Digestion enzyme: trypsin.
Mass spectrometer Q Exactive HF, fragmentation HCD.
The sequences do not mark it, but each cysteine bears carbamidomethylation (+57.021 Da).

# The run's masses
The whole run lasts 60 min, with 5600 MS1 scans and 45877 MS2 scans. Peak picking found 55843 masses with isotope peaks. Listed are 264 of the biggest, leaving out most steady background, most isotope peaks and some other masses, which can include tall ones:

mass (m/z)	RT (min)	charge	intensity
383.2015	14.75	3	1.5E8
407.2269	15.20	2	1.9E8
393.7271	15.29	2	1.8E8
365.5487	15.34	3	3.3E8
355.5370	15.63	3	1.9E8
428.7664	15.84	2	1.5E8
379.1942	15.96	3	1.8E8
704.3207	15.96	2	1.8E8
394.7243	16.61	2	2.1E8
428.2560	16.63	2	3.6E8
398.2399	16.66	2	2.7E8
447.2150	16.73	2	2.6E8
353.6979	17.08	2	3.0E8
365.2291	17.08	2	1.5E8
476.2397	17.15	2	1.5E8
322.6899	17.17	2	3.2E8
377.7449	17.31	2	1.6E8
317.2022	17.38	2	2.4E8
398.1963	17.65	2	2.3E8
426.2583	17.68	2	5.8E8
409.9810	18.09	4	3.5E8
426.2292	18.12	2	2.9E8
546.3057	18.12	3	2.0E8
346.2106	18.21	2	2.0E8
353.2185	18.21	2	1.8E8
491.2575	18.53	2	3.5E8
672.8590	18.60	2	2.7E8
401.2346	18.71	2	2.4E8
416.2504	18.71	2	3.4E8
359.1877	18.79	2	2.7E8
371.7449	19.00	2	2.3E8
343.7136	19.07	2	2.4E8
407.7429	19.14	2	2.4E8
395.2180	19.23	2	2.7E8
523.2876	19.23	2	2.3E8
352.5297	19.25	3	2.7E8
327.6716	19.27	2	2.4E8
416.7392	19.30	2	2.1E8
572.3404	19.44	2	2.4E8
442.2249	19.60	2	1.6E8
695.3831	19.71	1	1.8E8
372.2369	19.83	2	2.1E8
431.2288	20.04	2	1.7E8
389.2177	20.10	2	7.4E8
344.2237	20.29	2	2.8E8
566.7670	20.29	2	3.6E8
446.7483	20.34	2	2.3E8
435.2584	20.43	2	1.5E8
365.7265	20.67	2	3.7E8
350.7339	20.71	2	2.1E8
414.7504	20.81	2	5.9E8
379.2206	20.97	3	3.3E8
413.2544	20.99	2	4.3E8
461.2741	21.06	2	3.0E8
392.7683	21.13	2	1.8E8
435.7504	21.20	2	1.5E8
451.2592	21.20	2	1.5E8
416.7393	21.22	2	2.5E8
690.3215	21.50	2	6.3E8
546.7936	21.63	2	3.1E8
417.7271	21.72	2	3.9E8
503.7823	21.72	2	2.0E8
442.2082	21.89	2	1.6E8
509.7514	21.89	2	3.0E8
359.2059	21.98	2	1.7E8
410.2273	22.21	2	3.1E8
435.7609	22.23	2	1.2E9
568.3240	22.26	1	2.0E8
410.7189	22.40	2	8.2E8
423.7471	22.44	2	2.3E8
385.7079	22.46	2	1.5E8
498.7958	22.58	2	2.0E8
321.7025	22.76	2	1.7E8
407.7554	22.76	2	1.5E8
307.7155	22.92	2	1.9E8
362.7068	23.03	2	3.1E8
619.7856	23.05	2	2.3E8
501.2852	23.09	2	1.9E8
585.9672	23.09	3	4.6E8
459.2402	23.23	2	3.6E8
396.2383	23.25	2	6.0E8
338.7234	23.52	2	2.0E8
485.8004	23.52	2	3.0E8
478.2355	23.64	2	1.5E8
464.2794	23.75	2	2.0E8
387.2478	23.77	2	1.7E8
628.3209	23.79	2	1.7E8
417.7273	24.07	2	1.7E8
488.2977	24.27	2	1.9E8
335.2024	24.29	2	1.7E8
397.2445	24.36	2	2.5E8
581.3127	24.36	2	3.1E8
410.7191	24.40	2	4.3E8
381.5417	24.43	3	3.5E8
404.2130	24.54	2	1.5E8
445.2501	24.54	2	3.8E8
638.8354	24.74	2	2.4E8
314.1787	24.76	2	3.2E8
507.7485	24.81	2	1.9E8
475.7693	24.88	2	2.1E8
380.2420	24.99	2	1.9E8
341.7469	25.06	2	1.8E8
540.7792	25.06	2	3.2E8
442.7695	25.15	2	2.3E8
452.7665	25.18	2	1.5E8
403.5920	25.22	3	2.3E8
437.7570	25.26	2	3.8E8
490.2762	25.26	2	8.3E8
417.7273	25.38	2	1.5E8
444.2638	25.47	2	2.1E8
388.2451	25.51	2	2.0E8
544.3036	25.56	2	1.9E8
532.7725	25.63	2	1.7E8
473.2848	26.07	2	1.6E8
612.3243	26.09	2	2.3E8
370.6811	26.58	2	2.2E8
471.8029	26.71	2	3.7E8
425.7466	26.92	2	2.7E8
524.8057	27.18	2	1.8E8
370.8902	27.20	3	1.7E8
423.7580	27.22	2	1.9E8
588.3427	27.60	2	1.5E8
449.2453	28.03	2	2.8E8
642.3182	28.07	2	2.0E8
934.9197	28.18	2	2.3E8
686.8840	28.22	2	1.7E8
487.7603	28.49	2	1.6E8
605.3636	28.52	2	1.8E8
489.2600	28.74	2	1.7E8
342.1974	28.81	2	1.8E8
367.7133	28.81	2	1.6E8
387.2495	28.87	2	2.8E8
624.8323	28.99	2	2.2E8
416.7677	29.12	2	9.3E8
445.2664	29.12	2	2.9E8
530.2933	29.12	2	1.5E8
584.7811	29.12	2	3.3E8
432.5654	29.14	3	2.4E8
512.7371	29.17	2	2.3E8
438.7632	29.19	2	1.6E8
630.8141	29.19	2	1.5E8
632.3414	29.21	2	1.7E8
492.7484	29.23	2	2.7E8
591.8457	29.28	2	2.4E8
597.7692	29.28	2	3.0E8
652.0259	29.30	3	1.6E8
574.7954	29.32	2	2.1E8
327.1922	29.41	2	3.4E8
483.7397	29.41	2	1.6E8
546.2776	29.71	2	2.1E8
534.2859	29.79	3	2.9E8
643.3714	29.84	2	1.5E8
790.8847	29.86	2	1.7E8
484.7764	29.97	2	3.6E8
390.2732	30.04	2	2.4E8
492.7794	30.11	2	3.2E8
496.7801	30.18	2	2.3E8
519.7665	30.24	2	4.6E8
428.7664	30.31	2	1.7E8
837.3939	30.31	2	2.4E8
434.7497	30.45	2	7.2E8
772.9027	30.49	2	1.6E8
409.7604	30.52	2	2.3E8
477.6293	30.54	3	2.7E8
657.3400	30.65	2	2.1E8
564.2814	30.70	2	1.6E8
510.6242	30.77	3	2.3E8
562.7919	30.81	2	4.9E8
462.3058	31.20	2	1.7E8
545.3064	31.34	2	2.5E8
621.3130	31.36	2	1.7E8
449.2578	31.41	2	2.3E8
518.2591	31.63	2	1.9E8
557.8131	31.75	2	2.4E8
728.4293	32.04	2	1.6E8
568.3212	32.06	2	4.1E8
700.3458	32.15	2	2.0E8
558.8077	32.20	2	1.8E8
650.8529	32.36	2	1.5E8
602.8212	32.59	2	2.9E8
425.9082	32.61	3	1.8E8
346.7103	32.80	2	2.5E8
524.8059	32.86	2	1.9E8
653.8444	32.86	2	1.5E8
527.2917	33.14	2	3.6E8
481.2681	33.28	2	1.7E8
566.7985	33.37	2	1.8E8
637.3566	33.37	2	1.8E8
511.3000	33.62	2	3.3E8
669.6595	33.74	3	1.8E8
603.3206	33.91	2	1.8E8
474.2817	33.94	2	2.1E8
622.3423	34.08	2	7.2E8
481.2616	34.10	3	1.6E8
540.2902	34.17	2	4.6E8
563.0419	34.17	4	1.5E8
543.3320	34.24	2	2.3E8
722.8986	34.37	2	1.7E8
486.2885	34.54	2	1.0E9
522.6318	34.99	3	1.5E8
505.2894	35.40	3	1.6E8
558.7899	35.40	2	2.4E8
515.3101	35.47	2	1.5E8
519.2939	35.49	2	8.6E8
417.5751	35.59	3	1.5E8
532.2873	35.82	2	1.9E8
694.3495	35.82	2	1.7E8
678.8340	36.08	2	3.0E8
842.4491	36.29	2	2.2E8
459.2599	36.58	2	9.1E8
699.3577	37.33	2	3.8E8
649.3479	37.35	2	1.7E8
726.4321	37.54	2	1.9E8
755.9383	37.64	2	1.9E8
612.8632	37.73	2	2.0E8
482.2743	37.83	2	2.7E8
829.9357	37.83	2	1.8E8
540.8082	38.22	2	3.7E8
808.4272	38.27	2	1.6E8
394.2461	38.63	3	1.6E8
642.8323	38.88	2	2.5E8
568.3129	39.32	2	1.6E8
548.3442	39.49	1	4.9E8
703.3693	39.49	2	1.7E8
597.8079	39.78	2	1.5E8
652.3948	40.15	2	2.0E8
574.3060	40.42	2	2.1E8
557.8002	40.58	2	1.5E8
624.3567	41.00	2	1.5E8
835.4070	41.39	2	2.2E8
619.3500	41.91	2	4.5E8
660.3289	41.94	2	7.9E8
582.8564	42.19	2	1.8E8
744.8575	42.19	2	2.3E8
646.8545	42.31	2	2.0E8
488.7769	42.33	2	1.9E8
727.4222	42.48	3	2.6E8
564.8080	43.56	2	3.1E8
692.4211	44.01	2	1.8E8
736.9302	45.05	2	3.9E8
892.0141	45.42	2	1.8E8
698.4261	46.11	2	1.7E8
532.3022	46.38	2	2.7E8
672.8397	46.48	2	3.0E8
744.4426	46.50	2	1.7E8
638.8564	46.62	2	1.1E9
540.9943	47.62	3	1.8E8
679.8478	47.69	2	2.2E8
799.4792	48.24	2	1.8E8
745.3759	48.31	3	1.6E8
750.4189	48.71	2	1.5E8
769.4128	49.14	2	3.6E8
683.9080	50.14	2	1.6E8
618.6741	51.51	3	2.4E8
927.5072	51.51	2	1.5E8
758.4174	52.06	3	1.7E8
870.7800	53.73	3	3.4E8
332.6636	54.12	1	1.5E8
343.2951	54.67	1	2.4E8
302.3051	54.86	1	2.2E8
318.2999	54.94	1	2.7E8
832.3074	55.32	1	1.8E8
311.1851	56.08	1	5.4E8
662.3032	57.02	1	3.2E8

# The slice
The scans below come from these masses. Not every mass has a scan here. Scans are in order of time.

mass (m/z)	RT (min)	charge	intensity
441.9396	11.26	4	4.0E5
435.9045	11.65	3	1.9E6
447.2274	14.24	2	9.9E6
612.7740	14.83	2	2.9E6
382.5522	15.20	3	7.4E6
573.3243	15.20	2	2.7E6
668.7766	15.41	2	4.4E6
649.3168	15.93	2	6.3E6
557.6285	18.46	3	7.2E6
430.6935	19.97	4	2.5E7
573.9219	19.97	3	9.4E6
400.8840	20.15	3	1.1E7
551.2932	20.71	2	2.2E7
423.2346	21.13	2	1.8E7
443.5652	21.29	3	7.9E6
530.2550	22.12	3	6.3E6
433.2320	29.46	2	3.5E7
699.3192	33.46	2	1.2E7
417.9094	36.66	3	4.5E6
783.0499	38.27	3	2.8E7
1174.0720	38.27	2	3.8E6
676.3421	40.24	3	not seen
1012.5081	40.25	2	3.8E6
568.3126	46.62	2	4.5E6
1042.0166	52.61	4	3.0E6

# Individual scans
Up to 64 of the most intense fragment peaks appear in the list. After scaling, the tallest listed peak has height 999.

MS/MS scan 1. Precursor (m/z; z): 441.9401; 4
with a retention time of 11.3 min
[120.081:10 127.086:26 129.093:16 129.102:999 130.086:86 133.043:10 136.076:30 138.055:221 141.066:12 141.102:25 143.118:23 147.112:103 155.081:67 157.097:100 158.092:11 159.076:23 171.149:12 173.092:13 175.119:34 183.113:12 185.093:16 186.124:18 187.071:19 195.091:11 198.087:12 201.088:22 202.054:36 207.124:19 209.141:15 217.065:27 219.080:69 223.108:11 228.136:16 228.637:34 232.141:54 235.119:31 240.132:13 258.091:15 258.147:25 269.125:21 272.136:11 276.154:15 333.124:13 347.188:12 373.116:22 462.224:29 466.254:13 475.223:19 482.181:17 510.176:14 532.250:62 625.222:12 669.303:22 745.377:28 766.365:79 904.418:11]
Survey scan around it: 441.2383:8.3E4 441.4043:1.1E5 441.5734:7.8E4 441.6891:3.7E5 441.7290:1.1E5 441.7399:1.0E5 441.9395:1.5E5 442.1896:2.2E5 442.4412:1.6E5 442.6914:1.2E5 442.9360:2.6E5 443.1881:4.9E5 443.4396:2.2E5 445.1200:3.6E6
Suggested sequence: GVAM[Oxidation]NPCDHPHGGGEGR with an M+1 precursor, firm
Explained peaks:
  129.102 a2
  133.043 imm(C(cam))
  157.097 b2
  158.092 y1-NH3
  159.076 GE-CO internal
  175.119 y1
  187.071 GE internal
  207.124 HP-CO internal
  219.080 AM[Oxidation] internal
  228.136 b3
  232.141 y2
  235.119 HP internal
  258.091 PC internal
  333.124 AM[Oxidation]N internal
  373.116 PCD internal
  475.223 y5
  510.176 PCDH internal
  532.250 y6
  669.303 y7
  766.365 y8

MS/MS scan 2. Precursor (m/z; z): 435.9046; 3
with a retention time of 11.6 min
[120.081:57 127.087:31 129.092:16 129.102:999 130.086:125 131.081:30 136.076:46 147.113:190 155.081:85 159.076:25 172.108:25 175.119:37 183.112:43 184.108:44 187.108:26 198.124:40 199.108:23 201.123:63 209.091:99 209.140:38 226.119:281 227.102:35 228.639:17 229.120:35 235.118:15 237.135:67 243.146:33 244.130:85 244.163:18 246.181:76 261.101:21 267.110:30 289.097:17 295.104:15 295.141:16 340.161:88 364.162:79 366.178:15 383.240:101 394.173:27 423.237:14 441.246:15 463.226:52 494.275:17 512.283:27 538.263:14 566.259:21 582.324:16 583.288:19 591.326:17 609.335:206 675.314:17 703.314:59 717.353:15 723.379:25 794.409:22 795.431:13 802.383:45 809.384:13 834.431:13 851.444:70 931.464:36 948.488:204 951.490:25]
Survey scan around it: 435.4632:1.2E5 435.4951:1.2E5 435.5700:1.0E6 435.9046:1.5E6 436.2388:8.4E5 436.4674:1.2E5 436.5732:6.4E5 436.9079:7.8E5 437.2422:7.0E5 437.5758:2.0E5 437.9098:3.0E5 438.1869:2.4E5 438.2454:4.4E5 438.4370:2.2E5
Suggested sequence: IDKPGANPEHVK with an M+1 precursor, firm
Explained peaks:
  129.102 y1-H2O
  130.086 y1-NH3
  147.113 y1
  201.123 a2
  226.119 PGA internal
  229.120 b2
  246.181 y2
  340.161 PGAN internal
  364.162 PEH internal
  366.178 EHV internal
  383.240 y3
  463.226 PEHV internal
  494.275 y4-H2O
  512.283 y4
  566.259 PGANPE internal
  582.324 b6
  591.326 y5-H2O
  609.335 y5
  723.379 y6
  794.409 y7
  851.444 y8
  931.464 y9-NH3
  948.488 y9

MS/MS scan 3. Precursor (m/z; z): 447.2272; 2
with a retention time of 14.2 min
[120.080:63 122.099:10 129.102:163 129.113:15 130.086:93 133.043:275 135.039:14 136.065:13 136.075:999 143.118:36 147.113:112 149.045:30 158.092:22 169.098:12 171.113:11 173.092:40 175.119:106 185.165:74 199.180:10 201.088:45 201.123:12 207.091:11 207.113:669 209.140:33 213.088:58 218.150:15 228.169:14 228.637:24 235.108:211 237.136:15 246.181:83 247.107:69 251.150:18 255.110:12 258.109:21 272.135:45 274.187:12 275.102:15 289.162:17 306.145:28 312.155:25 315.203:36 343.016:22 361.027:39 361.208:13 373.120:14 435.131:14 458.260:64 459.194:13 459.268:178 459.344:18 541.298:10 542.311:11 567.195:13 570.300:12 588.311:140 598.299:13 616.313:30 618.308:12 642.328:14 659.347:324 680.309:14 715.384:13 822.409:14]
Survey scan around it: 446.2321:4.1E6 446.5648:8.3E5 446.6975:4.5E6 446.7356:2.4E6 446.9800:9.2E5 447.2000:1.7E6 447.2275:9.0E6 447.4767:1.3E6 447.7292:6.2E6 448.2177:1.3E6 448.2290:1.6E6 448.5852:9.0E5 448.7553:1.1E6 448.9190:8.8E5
Suggested sequence: AYAEGINR, firm
Explained peaks:
  129.113 imm(R)
  136.075 imm(Y)
  143.118 GI-CO internal
  158.092 y1-NH3
  171.113 GI internal
  173.092 AE-CO internal
  175.119 y1
  201.088 AE internal
  207.113 a2
  235.108 b2
  258.109 AEG internal
  272.135 y2-NH3
  289.162 y2
  306.145 b3
  459.268 y4
  570.300 y5-H2O
  588.311 y5
  659.347 y6
  822.409 y7

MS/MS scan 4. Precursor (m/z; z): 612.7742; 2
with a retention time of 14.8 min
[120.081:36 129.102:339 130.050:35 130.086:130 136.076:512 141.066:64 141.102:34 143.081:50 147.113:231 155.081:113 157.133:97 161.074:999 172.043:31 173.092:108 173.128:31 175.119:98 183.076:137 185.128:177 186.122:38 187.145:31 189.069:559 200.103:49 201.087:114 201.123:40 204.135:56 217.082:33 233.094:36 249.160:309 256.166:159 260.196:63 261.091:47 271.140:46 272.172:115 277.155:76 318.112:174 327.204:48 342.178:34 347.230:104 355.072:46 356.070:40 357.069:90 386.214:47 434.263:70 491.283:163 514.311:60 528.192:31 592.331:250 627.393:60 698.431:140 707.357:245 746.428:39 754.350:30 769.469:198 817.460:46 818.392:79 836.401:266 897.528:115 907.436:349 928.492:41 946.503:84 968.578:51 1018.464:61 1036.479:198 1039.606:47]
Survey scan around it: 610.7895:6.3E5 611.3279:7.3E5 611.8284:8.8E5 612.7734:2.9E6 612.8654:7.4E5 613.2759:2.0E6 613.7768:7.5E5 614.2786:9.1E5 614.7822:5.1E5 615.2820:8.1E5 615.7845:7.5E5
Suggested sequence: GMEAEDTGSSIK, firm
Explained peaks:
  129.102 y1-H2O
  130.086 y1-NH3
  147.113 y1
  161.074 a2
  173.092 EA-CO internal
  173.128 SI-CO internal
  183.076 EA-H2O internal
  189.069 b2
  201.087 EA internal
  201.123 SI internal
  217.082 DT internal
  233.094 ME-CO internal
  260.196 y2
  261.091 ME internal
  318.112 b3
  347.230 y3
  434.263 y4
  491.283 y5
  592.331 y6
  707.357 y7
  818.392 y8-H2O
  836.401 y8
  907.436 y9
  1018.464 y10-H2O
  1036.479 y10

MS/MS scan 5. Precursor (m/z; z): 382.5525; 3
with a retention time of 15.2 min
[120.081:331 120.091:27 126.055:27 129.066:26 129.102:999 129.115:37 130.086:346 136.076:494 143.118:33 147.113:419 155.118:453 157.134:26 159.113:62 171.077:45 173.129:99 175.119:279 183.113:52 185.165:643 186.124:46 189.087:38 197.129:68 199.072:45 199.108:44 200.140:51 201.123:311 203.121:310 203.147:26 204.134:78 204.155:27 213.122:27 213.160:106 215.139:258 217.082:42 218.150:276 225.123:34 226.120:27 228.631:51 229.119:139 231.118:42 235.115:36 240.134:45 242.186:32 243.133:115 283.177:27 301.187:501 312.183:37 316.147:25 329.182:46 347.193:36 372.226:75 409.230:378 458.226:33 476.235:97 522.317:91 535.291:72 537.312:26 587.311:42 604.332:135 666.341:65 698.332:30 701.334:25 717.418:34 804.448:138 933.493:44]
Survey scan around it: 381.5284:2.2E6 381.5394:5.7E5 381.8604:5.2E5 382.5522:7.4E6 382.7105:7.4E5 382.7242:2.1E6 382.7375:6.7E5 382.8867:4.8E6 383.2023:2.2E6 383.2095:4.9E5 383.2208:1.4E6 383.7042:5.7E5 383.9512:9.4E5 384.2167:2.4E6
Suggested sequence: LVESLKEEAK, firm
Explained peaks:
  129.102 y1-H2O
  130.086 y1-NH3
  147.113 y1
  185.165 a2
  200.140 y2-H2O
  201.123 y2-NH3
  213.160 b2
  218.150 y2
  329.182 y3-H2O
  347.193 y3
  458.226 y4-H2O
  476.235 y4
  587.311 y5-NH3
  604.332 y5
  717.418 y6
  804.448 y7
  933.493 y8

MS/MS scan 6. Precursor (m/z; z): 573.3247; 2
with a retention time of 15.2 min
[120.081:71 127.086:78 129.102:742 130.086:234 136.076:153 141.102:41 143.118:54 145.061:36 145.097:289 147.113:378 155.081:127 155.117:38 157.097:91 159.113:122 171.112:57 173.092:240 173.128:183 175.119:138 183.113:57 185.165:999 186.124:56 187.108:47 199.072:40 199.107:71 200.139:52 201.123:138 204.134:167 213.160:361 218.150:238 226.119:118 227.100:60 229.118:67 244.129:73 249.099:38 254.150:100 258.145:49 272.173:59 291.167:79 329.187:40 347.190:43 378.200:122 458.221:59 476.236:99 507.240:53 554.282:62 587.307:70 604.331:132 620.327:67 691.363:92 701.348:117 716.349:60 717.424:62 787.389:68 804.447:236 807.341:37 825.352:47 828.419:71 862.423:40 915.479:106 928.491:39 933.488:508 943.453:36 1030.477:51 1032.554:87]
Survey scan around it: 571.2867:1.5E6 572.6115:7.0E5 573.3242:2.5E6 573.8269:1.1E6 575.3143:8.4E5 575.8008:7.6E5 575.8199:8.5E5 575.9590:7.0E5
Same neutral mass as scan 5, at another charge and at about the same time. The peaks in common include that scan's b2, y1, y2, y3, y4, y5, y7 and y8.
Suggested sequence: LVESLKEEAK, firm
Explained peaks:
  129.102 y1-H2O
  130.086 y1-NH3
  147.113 y1
  185.165 a2
  200.139 y2-H2O
  201.123 y2-NH3
  213.160 b2
  218.150 y2
  229.118 VE internal
  258.145 KE internal
  347.190 y3
  458.221 y4-H2O
  476.236 y4
  587.307 y5-NH3
  604.331 y5
  804.447 y7
  915.479 y8-H2O
  928.491 b8
  933.488 y8
  1032.554 y9

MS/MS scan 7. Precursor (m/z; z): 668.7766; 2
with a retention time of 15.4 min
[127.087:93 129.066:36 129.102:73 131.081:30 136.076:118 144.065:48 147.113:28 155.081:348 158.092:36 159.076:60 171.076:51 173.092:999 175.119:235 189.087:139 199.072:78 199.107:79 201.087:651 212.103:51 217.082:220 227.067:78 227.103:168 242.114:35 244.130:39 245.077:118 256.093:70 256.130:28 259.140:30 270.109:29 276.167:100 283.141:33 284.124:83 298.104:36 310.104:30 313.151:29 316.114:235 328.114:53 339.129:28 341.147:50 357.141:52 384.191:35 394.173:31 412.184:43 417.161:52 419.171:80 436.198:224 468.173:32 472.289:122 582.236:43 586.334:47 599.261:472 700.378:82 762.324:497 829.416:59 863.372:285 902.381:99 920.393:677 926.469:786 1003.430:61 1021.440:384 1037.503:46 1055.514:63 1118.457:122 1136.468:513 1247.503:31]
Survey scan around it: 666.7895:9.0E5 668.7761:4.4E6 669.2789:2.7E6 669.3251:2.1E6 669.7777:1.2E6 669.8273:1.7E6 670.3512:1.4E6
Suggested sequence: AEDTGTYYCTR, firm
Explained peaks:
  131.081 TG-CO internal
  136.076 imm(Y)
  158.092 y1-NH3
  159.076 TG internal
  173.092 a2
  175.119 y1
  189.087 DT-CO internal
  199.072 DT-H2O internal
  201.087 b2
  217.082 DT internal
  227.067 ED-H2O internal
  245.077 ED internal
  259.140 y2-NH3
  276.167 y2
  298.104 b3-H2O
  316.114 b3
  417.161 b4
  419.171 y3-NH3
  436.198 y3
  582.236 y4-NH3
  599.261 y4
  762.324 y5
  863.372 y6
  902.381 y7-H2O
  920.393 y7
  1003.430 y8-H2O
  1021.440 y8
  1118.457 y9-H2O
  1136.468 y9
  1247.503 y10-H2O

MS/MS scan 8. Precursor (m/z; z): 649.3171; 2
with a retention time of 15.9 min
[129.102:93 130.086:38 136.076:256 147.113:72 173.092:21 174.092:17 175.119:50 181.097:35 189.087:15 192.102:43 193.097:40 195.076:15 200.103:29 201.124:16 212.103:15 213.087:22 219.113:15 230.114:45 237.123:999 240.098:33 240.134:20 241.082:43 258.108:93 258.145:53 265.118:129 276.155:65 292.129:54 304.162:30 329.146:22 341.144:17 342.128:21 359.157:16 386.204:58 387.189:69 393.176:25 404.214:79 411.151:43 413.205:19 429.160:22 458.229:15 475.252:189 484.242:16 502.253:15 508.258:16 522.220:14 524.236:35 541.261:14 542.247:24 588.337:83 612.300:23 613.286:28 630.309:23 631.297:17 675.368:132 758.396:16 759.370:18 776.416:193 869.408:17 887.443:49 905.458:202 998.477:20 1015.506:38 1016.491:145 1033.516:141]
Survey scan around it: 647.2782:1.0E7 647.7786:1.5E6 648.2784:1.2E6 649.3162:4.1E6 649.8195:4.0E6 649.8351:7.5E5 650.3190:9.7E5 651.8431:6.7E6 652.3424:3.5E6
Suggested sequence: TYQETSLAQEK, firm
Explained peaks:
  129.102 y1-H2O
  130.086 y1-NH3
  136.076 imm(Y)
  147.113 y1
  189.087 TS internal
  200.103 AQ internal
  201.124 SL internal
  230.114 QE-CO internal
  237.123 a2
  240.098 QE-H2O internal
  258.108 QE internal
  258.145 y2-H2O
  265.118 b2
  276.155 y2
  292.129 YQ internal
  329.146 AQE internal
  341.144 QET-H2O internal
  359.157 QET internal
  386.204 y3-H2O
  387.189 y3-NH3
  393.176 b3
  404.214 y3
  458.229 y4-NH3
  475.252 y4
  508.258 y9-H2O^2+
  522.220 b4
  588.337 y5
  675.368 y6
  776.416 y7
  887.443 y8-H2O
  905.458 y8
  1015.506 y9-H2O
  1016.491 y9-NH3
  1033.516 y9

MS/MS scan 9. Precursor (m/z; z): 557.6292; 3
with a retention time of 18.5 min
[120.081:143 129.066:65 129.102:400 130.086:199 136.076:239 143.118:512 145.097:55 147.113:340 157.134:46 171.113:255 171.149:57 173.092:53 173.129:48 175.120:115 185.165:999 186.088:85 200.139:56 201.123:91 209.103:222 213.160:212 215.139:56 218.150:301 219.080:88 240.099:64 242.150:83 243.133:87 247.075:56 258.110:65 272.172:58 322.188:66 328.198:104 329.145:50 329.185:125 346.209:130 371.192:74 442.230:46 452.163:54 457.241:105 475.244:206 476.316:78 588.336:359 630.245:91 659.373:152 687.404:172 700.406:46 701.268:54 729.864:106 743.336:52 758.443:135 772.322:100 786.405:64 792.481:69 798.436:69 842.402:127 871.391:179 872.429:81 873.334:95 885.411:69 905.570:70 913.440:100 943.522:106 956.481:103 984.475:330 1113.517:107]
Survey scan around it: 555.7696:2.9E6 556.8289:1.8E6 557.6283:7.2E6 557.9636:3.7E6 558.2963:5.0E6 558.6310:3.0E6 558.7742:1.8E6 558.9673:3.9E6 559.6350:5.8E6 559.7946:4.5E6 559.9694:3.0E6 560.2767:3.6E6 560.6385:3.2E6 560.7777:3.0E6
Suggested sequence: VIENRDDAAVIEQAK, firm
Explained peaks:
  129.102 y1-H2O
  130.086 y1-NH3
  143.118 AV-CO internal
  147.113 y1
  171.113 AV internal
  185.165 a2
  200.139 y2-H2O
  201.123 y2-NH3
  213.160 b2
  215.139 IE-CO internal
  218.150 y2
  240.099 EQ-H2O internal
  242.150 AAV internal
  243.133 IE internal
  258.110 EQ internal
  328.198 y3-H2O
  329.145 EQA internal
  329.185 y3-NH3
  346.209 y3
  371.192 IEQ internal
  442.230 IEQA internal
  457.241 y4-H2O
  588.336 y5
  687.404 y6
  729.864 y13^2+
  758.443 y7
  786.405 y14^2+
  842.402 b7
  913.440 b8
  956.481 a9
  984.475 b9

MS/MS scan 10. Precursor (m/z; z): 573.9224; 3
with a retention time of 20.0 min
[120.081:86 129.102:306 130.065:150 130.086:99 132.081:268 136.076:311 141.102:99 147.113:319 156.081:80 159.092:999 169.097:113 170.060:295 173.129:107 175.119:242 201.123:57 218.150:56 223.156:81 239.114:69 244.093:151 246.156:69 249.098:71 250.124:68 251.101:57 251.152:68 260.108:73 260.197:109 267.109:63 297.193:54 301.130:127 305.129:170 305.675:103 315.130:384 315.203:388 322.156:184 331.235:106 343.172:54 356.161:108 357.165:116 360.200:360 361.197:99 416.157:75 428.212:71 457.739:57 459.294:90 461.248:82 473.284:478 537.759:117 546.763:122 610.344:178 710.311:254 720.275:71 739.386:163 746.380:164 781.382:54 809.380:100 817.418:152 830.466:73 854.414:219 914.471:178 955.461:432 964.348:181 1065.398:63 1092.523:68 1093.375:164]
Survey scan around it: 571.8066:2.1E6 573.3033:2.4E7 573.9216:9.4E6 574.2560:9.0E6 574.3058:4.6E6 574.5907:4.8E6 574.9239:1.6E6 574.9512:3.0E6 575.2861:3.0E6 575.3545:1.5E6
Suggested sequence: WYDYHTDEHINAR, firm
Explained peaks:
  136.076 imm(Y)
  159.092 imm(W)
  175.119 y1
  223.156 HI-CO internal
  239.114 HT internal
  246.156 y2
  249.098 EH-H2O internal
  251.152 HI internal
  267.109 EH internal
  301.130 YH internal
  305.675 y5^2+
  322.156 a2
  343.172 y3-NH3
  360.200 y3
  416.157 DYH internal
  473.284 y4
  537.759 y9-H2O^2+
  546.763 y9^2+
  610.344 y5
  739.386 y6
  854.414 y7
  955.461 y8
  1092.523 y9

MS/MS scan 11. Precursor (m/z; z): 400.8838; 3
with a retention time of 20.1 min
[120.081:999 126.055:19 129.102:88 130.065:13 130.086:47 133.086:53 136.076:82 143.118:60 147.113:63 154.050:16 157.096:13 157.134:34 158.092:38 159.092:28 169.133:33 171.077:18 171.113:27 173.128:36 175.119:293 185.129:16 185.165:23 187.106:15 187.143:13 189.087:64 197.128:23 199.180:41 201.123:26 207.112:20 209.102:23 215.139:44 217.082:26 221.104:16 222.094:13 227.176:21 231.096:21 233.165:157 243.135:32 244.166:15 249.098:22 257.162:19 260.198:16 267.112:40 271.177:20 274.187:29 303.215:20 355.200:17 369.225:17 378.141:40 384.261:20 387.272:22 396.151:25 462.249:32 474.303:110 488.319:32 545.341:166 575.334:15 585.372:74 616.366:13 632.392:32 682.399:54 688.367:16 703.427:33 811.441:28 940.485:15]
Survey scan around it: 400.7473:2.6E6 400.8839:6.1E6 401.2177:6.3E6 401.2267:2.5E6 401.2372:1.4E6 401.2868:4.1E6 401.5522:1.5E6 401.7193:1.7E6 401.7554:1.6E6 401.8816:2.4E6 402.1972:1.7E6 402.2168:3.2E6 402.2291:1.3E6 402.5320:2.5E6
Suggested sequence: FIEEHASLVR, firm
Explained peaks:
  120.081 imm(F)
  158.092 y1-NH3
  173.128 SL-CO internal
  175.119 y1
  201.123 SL internal
  209.102 HA internal
  215.139 IE-CO internal
  233.165 a2
  243.135 IE internal
  257.162 y2-NH3
  274.187 y2
  378.141 EEH-H2O internal
  387.272 y3
  396.151 EEH internal
  474.303 y4
  545.341 y5
  682.399 y6
  811.441 y7
  940.485 y8

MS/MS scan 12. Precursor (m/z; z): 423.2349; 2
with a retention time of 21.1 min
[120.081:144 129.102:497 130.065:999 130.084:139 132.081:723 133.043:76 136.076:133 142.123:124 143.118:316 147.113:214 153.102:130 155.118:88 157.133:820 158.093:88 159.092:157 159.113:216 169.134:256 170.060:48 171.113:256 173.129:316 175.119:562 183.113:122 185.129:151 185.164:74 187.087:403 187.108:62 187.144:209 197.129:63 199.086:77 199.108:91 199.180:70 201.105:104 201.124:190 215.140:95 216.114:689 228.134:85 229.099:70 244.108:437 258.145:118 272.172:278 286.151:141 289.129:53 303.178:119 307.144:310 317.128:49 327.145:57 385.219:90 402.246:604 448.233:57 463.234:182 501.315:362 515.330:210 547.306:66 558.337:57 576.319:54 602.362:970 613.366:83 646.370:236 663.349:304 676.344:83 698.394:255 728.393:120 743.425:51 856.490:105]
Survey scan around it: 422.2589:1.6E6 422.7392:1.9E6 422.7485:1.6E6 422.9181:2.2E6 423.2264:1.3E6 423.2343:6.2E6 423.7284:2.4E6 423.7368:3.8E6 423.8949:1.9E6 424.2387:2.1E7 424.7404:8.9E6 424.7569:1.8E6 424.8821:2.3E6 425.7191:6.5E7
Suggested sequence: GWTVVQR, firm
Explained peaks:
  158.093 y1-NH3
  159.092 imm(W)
  175.119 y1
  216.114 a2
  244.108 b2
  286.151 y2-NH3
  303.178 y2
  327.145 b3-H2O
  385.219 y3-NH3
  402.246 y3
  501.315 y4
  602.362 y5

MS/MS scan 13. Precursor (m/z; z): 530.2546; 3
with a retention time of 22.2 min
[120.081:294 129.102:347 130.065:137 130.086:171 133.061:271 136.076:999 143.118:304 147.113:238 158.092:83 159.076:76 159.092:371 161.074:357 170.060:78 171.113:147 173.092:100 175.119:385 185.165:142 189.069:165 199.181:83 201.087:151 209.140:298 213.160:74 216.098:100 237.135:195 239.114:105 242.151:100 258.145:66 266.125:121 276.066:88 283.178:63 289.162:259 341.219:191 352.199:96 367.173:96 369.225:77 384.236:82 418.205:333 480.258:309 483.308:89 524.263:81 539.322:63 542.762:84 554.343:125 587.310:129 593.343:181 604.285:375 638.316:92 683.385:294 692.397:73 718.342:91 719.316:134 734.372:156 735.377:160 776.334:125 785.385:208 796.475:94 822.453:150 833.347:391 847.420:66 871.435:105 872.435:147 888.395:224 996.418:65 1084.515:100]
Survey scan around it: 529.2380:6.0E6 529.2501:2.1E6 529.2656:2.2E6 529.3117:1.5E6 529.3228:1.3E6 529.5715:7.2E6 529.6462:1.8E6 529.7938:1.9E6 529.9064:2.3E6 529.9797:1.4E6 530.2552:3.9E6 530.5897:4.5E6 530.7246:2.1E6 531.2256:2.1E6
Suggested sequence: ITHQLYGGDWENR, firm
Explained peaks:
  136.076 imm(Y)
  158.092 y1-NH3
  159.092 imm(W)
  175.119 y1
  289.162 y2
  352.199 b3
  367.173 THQ internal
  418.205 y3
  480.258 b4
  593.343 b5
  604.285 y4
  719.316 y5
  776.334 y6
  996.418 y8

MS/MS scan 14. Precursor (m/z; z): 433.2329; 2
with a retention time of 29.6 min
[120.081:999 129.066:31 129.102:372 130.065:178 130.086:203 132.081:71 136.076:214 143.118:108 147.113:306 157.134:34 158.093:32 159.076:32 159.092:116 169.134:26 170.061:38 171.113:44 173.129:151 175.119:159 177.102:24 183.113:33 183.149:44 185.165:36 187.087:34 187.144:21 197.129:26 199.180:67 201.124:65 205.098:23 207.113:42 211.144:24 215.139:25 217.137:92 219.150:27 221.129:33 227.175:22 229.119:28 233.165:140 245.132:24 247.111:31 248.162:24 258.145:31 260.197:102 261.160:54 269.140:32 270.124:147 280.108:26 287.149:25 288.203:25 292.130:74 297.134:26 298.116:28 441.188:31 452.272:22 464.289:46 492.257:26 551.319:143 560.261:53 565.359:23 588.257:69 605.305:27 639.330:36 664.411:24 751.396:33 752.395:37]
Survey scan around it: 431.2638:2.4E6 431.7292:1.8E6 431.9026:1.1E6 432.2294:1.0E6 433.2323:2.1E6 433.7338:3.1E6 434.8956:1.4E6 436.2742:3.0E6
Suggested sequence: QWSGFLK, good
Explained peaks:
  120.081 imm(F)
  129.102 y1-H2O
  130.086 y1-NH3
  147.113 y1
  159.092 imm(W)
  177.102 GF-CO internal
  205.098 GF internal
  233.165 FL-CO internal
  260.197 y2
  261.160 FL internal
  287.149 a2
  292.130 SGF internal
  297.134 b2-H2O
  298.116 b2-NH3
  441.188 b4-H2O
  464.289 y4
  551.319 y5
  588.257 b5-H2O

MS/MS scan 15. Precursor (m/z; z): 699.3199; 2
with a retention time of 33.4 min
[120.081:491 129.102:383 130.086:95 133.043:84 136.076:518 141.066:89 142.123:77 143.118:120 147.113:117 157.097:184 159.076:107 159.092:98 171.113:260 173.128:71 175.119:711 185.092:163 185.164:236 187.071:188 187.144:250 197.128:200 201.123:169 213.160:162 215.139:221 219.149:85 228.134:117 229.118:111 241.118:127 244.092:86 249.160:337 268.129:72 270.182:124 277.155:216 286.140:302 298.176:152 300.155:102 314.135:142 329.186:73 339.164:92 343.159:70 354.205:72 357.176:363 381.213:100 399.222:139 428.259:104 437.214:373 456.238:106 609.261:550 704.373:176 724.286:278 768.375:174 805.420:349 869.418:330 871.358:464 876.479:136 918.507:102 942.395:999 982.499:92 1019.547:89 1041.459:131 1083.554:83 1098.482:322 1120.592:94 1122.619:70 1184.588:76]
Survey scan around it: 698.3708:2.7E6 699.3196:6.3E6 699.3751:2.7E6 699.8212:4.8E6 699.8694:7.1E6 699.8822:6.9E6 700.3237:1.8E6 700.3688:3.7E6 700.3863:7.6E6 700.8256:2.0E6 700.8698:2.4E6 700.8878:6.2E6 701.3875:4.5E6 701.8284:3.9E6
Suggested sequence: ADLGVAFDGDFDR, firm
Explained peaks:
  120.081 imm(F)
  129.102 GV-CO internal
  143.118 LG-CO internal
  157.097 GV internal
  159.076 a2
  171.113 LG internal
  175.119 y1
  187.071 b2
  201.123 DL-CO internal
  228.134 GVA internal
  229.118 DL internal
  270.182 LGV internal
  286.140 DLG internal
  300.155 b3
  339.164 b4-H2O
  357.176 b4
  437.214 y3
  609.261 y5
  724.286 y6
  871.358 y7
  942.395 y8
  1041.459 y9
  1098.482 y10

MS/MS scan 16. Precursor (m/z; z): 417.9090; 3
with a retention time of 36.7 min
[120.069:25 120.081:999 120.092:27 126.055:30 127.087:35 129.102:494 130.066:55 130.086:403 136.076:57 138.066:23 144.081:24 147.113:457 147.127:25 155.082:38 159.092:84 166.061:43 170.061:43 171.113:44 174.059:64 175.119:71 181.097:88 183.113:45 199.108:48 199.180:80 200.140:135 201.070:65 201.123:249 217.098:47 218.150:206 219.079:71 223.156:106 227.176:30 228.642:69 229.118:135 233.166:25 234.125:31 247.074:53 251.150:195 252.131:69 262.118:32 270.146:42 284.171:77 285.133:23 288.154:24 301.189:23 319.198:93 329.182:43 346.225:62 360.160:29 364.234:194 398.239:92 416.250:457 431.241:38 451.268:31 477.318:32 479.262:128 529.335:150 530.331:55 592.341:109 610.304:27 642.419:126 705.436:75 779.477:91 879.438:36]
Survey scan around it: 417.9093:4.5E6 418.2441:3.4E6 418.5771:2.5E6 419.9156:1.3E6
Suggested sequence: MDLLHIIPTAK, good; alternatively MDLIHIIPTAK, speculative
I/L variants: identical fragment masses.
Explained peaks for the first candidate:
  129.102 y1-H2O
  130.086 y1-NH3
  147.113 y1
  200.140 y2-H2O
  201.123 y2-NH3
  218.150 y2
  219.079 a2
  247.074 b2
  270.146 PTA internal
  301.189 y3-H2O
  319.198 y3
  360.160 b3
  364.234 LLH internal
  398.239 y4-H2O
  416.250 y4
  477.318 LLHI internal
  479.262 DLLH internal
  529.335 y5
  610.304 b5
  642.419 y6
  779.477 y7

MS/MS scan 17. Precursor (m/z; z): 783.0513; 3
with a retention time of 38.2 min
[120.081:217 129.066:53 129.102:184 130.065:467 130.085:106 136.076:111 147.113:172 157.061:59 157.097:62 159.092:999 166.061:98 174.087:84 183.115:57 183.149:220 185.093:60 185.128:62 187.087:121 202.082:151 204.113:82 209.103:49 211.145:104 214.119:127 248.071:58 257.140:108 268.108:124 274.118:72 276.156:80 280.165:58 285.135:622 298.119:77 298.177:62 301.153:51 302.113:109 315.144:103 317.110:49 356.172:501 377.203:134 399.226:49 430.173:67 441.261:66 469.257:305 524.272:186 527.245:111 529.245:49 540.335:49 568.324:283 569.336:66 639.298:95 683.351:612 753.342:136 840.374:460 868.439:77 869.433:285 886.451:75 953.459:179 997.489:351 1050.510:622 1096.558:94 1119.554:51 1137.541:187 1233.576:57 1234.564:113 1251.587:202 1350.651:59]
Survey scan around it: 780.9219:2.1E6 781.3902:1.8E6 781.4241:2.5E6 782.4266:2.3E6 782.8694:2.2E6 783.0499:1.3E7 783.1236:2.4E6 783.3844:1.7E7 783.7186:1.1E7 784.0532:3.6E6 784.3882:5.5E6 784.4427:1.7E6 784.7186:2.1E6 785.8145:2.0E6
Suggested sequence: FHAIVDWQVNSPLSNDFTEK, firm
Explained peaks:
  120.081 imm(F)
  129.102 y1-H2O
  130.085 y1-NH3
  147.113 y1
  157.097 SP-CO internal
  159.092 imm(W)
  174.087 NS-CO internal
  183.149 PL-CO internal
  185.093 SP internal
  185.128 AI internal
  202.082 NS internal
  209.103 HA internal
  211.145 PL internal
  214.119 VN internal
  257.140 a2
  274.118 DW-CO internal
  276.156 y2
  280.165 SPL-H2O internal
  285.135 b2
  298.177 SPL internal
  301.153 VNS internal
  302.113 DW internal
  315.144 WQ internal
  317.110 SND internal
  356.172 b3
  377.203 y3
  399.226 AIVD internal
  430.173 DWQ internal
  441.261 a4
  469.257 b4
  524.272 y4
  527.245 PLSND internal
  568.324 b5
  639.298 y5
  683.351 b6
  753.342 y6
  840.374 y7
  869.433 b7
  953.459 y8
  997.489 b8
  1050.510 y9
  1096.558 b9
  1137.541 y10
  1233.576 y11-H2O
  1234.564 y11-NH3
  1251.587 y11
  1350.651 y12

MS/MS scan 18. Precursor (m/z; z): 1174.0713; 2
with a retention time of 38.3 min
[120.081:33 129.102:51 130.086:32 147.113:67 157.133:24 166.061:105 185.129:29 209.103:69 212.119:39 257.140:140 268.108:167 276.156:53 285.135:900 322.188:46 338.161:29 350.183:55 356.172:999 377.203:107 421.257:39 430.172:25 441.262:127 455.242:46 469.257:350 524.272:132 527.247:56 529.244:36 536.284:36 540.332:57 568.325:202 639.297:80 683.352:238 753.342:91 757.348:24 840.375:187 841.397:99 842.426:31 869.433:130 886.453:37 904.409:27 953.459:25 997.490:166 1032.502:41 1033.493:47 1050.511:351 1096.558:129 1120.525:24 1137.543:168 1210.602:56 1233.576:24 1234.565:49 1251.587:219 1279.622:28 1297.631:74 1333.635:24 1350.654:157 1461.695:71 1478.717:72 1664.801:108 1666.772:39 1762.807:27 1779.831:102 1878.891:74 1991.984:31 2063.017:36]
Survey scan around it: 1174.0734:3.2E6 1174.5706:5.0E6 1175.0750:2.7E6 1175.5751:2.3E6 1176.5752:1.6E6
The same neutral mass as scan 17, at another charge and at about the same time. The peaks in common include that scan's y5, y6, y7, y8, y9, y10, y11 and y12.
Suggested sequence: FHAIVDWQVNSPLSNDFTEK, firm
Explained peaks:
  120.081 imm(F)
  129.102 y1-H2O
  130.086 y1-NH3
  147.113 y1
  157.133 AI-CO internal
  185.129 AI internal
  209.103 HA internal
  257.140 a2
  276.156 y2
  285.135 b2
  322.188 HAI internal
  338.161 b3-H2O
  356.172 b3
  377.203 y3
  421.257 HAIV internal
  430.172 DWQ internal
  441.262 a4
  469.257 b4
  524.272 y4
  527.247 PLSND internal
  529.244 VDWQ internal
  540.332 a5
  568.325 b5
  639.297 y5
  683.352 b6
  753.342 y6
  840.375 y7
  869.433 b7
  953.459 y8
  997.490 b8
  1032.502 y9-H2O
  1033.493 y9-NH3
  1050.511 y9
  1096.558 b9
  1120.525 y10-NH3
  1137.543 y10
  1210.602 b10
  1233.576 y11-H2O
  1234.565 y11-NH3
  1251.587 y11
  1279.622 b11-H2O
  1297.631 b11
  1333.635 y12-NH3
  1350.654 y12
  1461.695 y13-NH3
  1478.717 y13
  1664.801 y14
  1762.807 y15-NH3
  1779.831 y15
  1878.891 y16
  1991.984 y17
  2063.017 y18

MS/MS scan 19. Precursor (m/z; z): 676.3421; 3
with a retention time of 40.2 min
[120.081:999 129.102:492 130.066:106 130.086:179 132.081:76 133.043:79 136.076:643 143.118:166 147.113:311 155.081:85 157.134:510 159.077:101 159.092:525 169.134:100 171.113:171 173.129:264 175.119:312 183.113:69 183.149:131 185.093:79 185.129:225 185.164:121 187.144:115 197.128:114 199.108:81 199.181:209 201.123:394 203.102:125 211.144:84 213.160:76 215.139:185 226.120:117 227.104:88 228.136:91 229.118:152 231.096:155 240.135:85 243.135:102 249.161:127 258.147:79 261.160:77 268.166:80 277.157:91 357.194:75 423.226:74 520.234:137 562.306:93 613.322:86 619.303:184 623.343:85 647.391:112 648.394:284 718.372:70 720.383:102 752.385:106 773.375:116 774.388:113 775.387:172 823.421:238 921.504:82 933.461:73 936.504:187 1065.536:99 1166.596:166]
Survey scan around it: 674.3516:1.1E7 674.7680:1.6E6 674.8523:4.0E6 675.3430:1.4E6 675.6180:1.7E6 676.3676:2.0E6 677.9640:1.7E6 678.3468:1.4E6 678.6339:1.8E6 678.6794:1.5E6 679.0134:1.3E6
Suggested sequence: LGWLTGFTGSAGTGVVTEDR with an M+3 precursor, good
Explained peaks:
  120.081 imm(F)
  143.118 a2
  159.092 imm(W)
  171.113 b2
  175.119 y1
  240.135 TGV-H2O internal
  258.147 TGV internal
  357.194 b3
  520.234 y4
  619.303 y5
  718.372 y6
  775.387 y7
  933.461 y9

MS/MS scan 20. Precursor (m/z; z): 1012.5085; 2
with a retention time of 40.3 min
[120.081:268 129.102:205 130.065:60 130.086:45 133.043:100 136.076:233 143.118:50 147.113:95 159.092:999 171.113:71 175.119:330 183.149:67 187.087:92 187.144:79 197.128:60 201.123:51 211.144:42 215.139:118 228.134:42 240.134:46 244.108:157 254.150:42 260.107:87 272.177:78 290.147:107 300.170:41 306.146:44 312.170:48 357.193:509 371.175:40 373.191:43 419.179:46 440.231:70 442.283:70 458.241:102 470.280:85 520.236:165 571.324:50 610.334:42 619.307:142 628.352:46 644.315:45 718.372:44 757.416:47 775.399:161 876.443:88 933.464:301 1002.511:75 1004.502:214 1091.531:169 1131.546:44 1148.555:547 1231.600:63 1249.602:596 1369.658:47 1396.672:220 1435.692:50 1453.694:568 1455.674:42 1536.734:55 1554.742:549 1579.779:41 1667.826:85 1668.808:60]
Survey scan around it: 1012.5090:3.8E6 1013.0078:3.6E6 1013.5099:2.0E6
Suggested sequence: LGWLTGFTGSAGTGVVTEDR, firm
Explained peaks:
  120.081 imm(F)
  143.118 a2
  159.092 imm(W)
  171.113 b2
  175.119 y1
  187.144 LT-CO internal
  197.128 LT-H2O internal
  201.123 VT internal
  215.139 LT internal
  244.108 GW internal
  272.177 WL-CO internal
  290.147 y2
  300.170 WL internal
  306.146 TGF internal
  357.193 b3
  442.283 a4
  458.241 GWLT internal
  470.280 b4
  520.236 y4
  571.324 b5
  610.334 b6-H2O
  619.307 y5
  628.352 b6
  718.372 y6
  876.443 y8
  1002.511 b10-H2O
  1004.502 y10
  1231.600 b13-H2O
  1396.672 y14
  1435.692 y15-H2O
  1453.694 y15
  1536.734 y16-H2O
  1554.742 y16
  1667.826 y17

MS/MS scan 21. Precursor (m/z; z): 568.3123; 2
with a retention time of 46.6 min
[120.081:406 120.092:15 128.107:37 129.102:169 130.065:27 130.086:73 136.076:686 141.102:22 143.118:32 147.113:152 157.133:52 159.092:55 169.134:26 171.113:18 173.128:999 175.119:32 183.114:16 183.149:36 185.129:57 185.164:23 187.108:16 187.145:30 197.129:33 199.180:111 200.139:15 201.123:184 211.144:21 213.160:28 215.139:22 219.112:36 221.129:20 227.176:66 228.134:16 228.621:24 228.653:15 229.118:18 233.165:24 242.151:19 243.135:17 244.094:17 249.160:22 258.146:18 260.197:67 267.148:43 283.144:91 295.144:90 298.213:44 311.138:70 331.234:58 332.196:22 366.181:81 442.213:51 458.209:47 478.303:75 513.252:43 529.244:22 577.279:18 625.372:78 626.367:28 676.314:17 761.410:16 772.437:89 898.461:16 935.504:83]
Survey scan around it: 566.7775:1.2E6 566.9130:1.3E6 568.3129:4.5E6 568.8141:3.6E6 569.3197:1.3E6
Suggested sequence: SLYFFFALK, firm
Explained peaks:
  120.081 imm(F)
  129.102 y1-H2O
  130.086 y1-NH3
  136.076 imm(Y)
  147.113 y1
  157.133 AL-CO internal
  173.128 a2
  183.114 b2-H2O
  185.129 AL internal
  201.123 b2
  219.112 FA internal
  260.197 y2
  267.148 FF-CO internal
  283.144 YF-CO internal
  295.144 FF internal
  311.138 YF internal
  331.234 y3
  332.196 FAL internal
  366.181 FFA internal
  442.213 FFF internal
  458.209 YFF internal
  478.303 y4
  513.252 FFFA internal
  625.372 y5
  772.437 y6
  935.504 y7

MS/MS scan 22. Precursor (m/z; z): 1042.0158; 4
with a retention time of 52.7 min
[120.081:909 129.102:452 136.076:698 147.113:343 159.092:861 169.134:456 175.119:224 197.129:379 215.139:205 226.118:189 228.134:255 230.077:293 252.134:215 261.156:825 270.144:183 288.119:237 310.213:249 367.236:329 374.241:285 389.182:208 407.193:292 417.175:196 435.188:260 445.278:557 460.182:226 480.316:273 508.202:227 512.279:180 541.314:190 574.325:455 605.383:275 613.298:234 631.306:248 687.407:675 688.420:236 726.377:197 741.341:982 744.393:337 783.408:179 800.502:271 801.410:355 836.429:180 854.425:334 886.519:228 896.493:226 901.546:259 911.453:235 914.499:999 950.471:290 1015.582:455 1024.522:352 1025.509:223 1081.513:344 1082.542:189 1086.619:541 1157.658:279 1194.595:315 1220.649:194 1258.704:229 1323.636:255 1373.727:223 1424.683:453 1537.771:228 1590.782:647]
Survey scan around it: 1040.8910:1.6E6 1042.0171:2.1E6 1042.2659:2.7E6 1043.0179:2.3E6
Suggested sequence: unknown

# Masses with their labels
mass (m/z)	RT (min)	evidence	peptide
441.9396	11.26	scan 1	GVAM[Oxidation]NPCDHPHGGGEGR with an M+1 precursor
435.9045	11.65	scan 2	IDKPGANPEHVK with an M+1 precursor
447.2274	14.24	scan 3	AYAEGINR
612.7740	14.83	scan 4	GMEAEDTGSSIK
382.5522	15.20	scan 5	LVESLKEEAK
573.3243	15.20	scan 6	LVESLKEEAK
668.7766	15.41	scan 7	AEDTGTYYCTR
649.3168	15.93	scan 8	TYQETSLAQEK
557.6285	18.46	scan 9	VIENRDDAAVIEQAK
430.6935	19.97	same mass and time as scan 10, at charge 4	WYDYHTDEHINAR
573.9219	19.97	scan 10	WYDYHTDEHINAR
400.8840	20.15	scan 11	FIEEHASLVR
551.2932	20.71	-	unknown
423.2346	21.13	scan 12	GWTVVQR
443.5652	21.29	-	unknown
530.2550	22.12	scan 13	ITHQLYGGDWENR
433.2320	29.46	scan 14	QWSGFLK
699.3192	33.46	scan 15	ADLGVAFDGDFDR
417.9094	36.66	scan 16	MDLLHIIPTAK
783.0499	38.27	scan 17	FHAIVDWQVNSPLSNDFTEK
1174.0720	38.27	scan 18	FHAIVDWQVNSPLSNDFTEK
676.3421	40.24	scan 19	LGWLTGFTGSAGTGVVTEDR with an M+3 precursor
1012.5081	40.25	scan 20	LGWLTGFTGSAGTGVVTEDR
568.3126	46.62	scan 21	SLYFFFALK
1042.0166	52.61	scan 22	unknown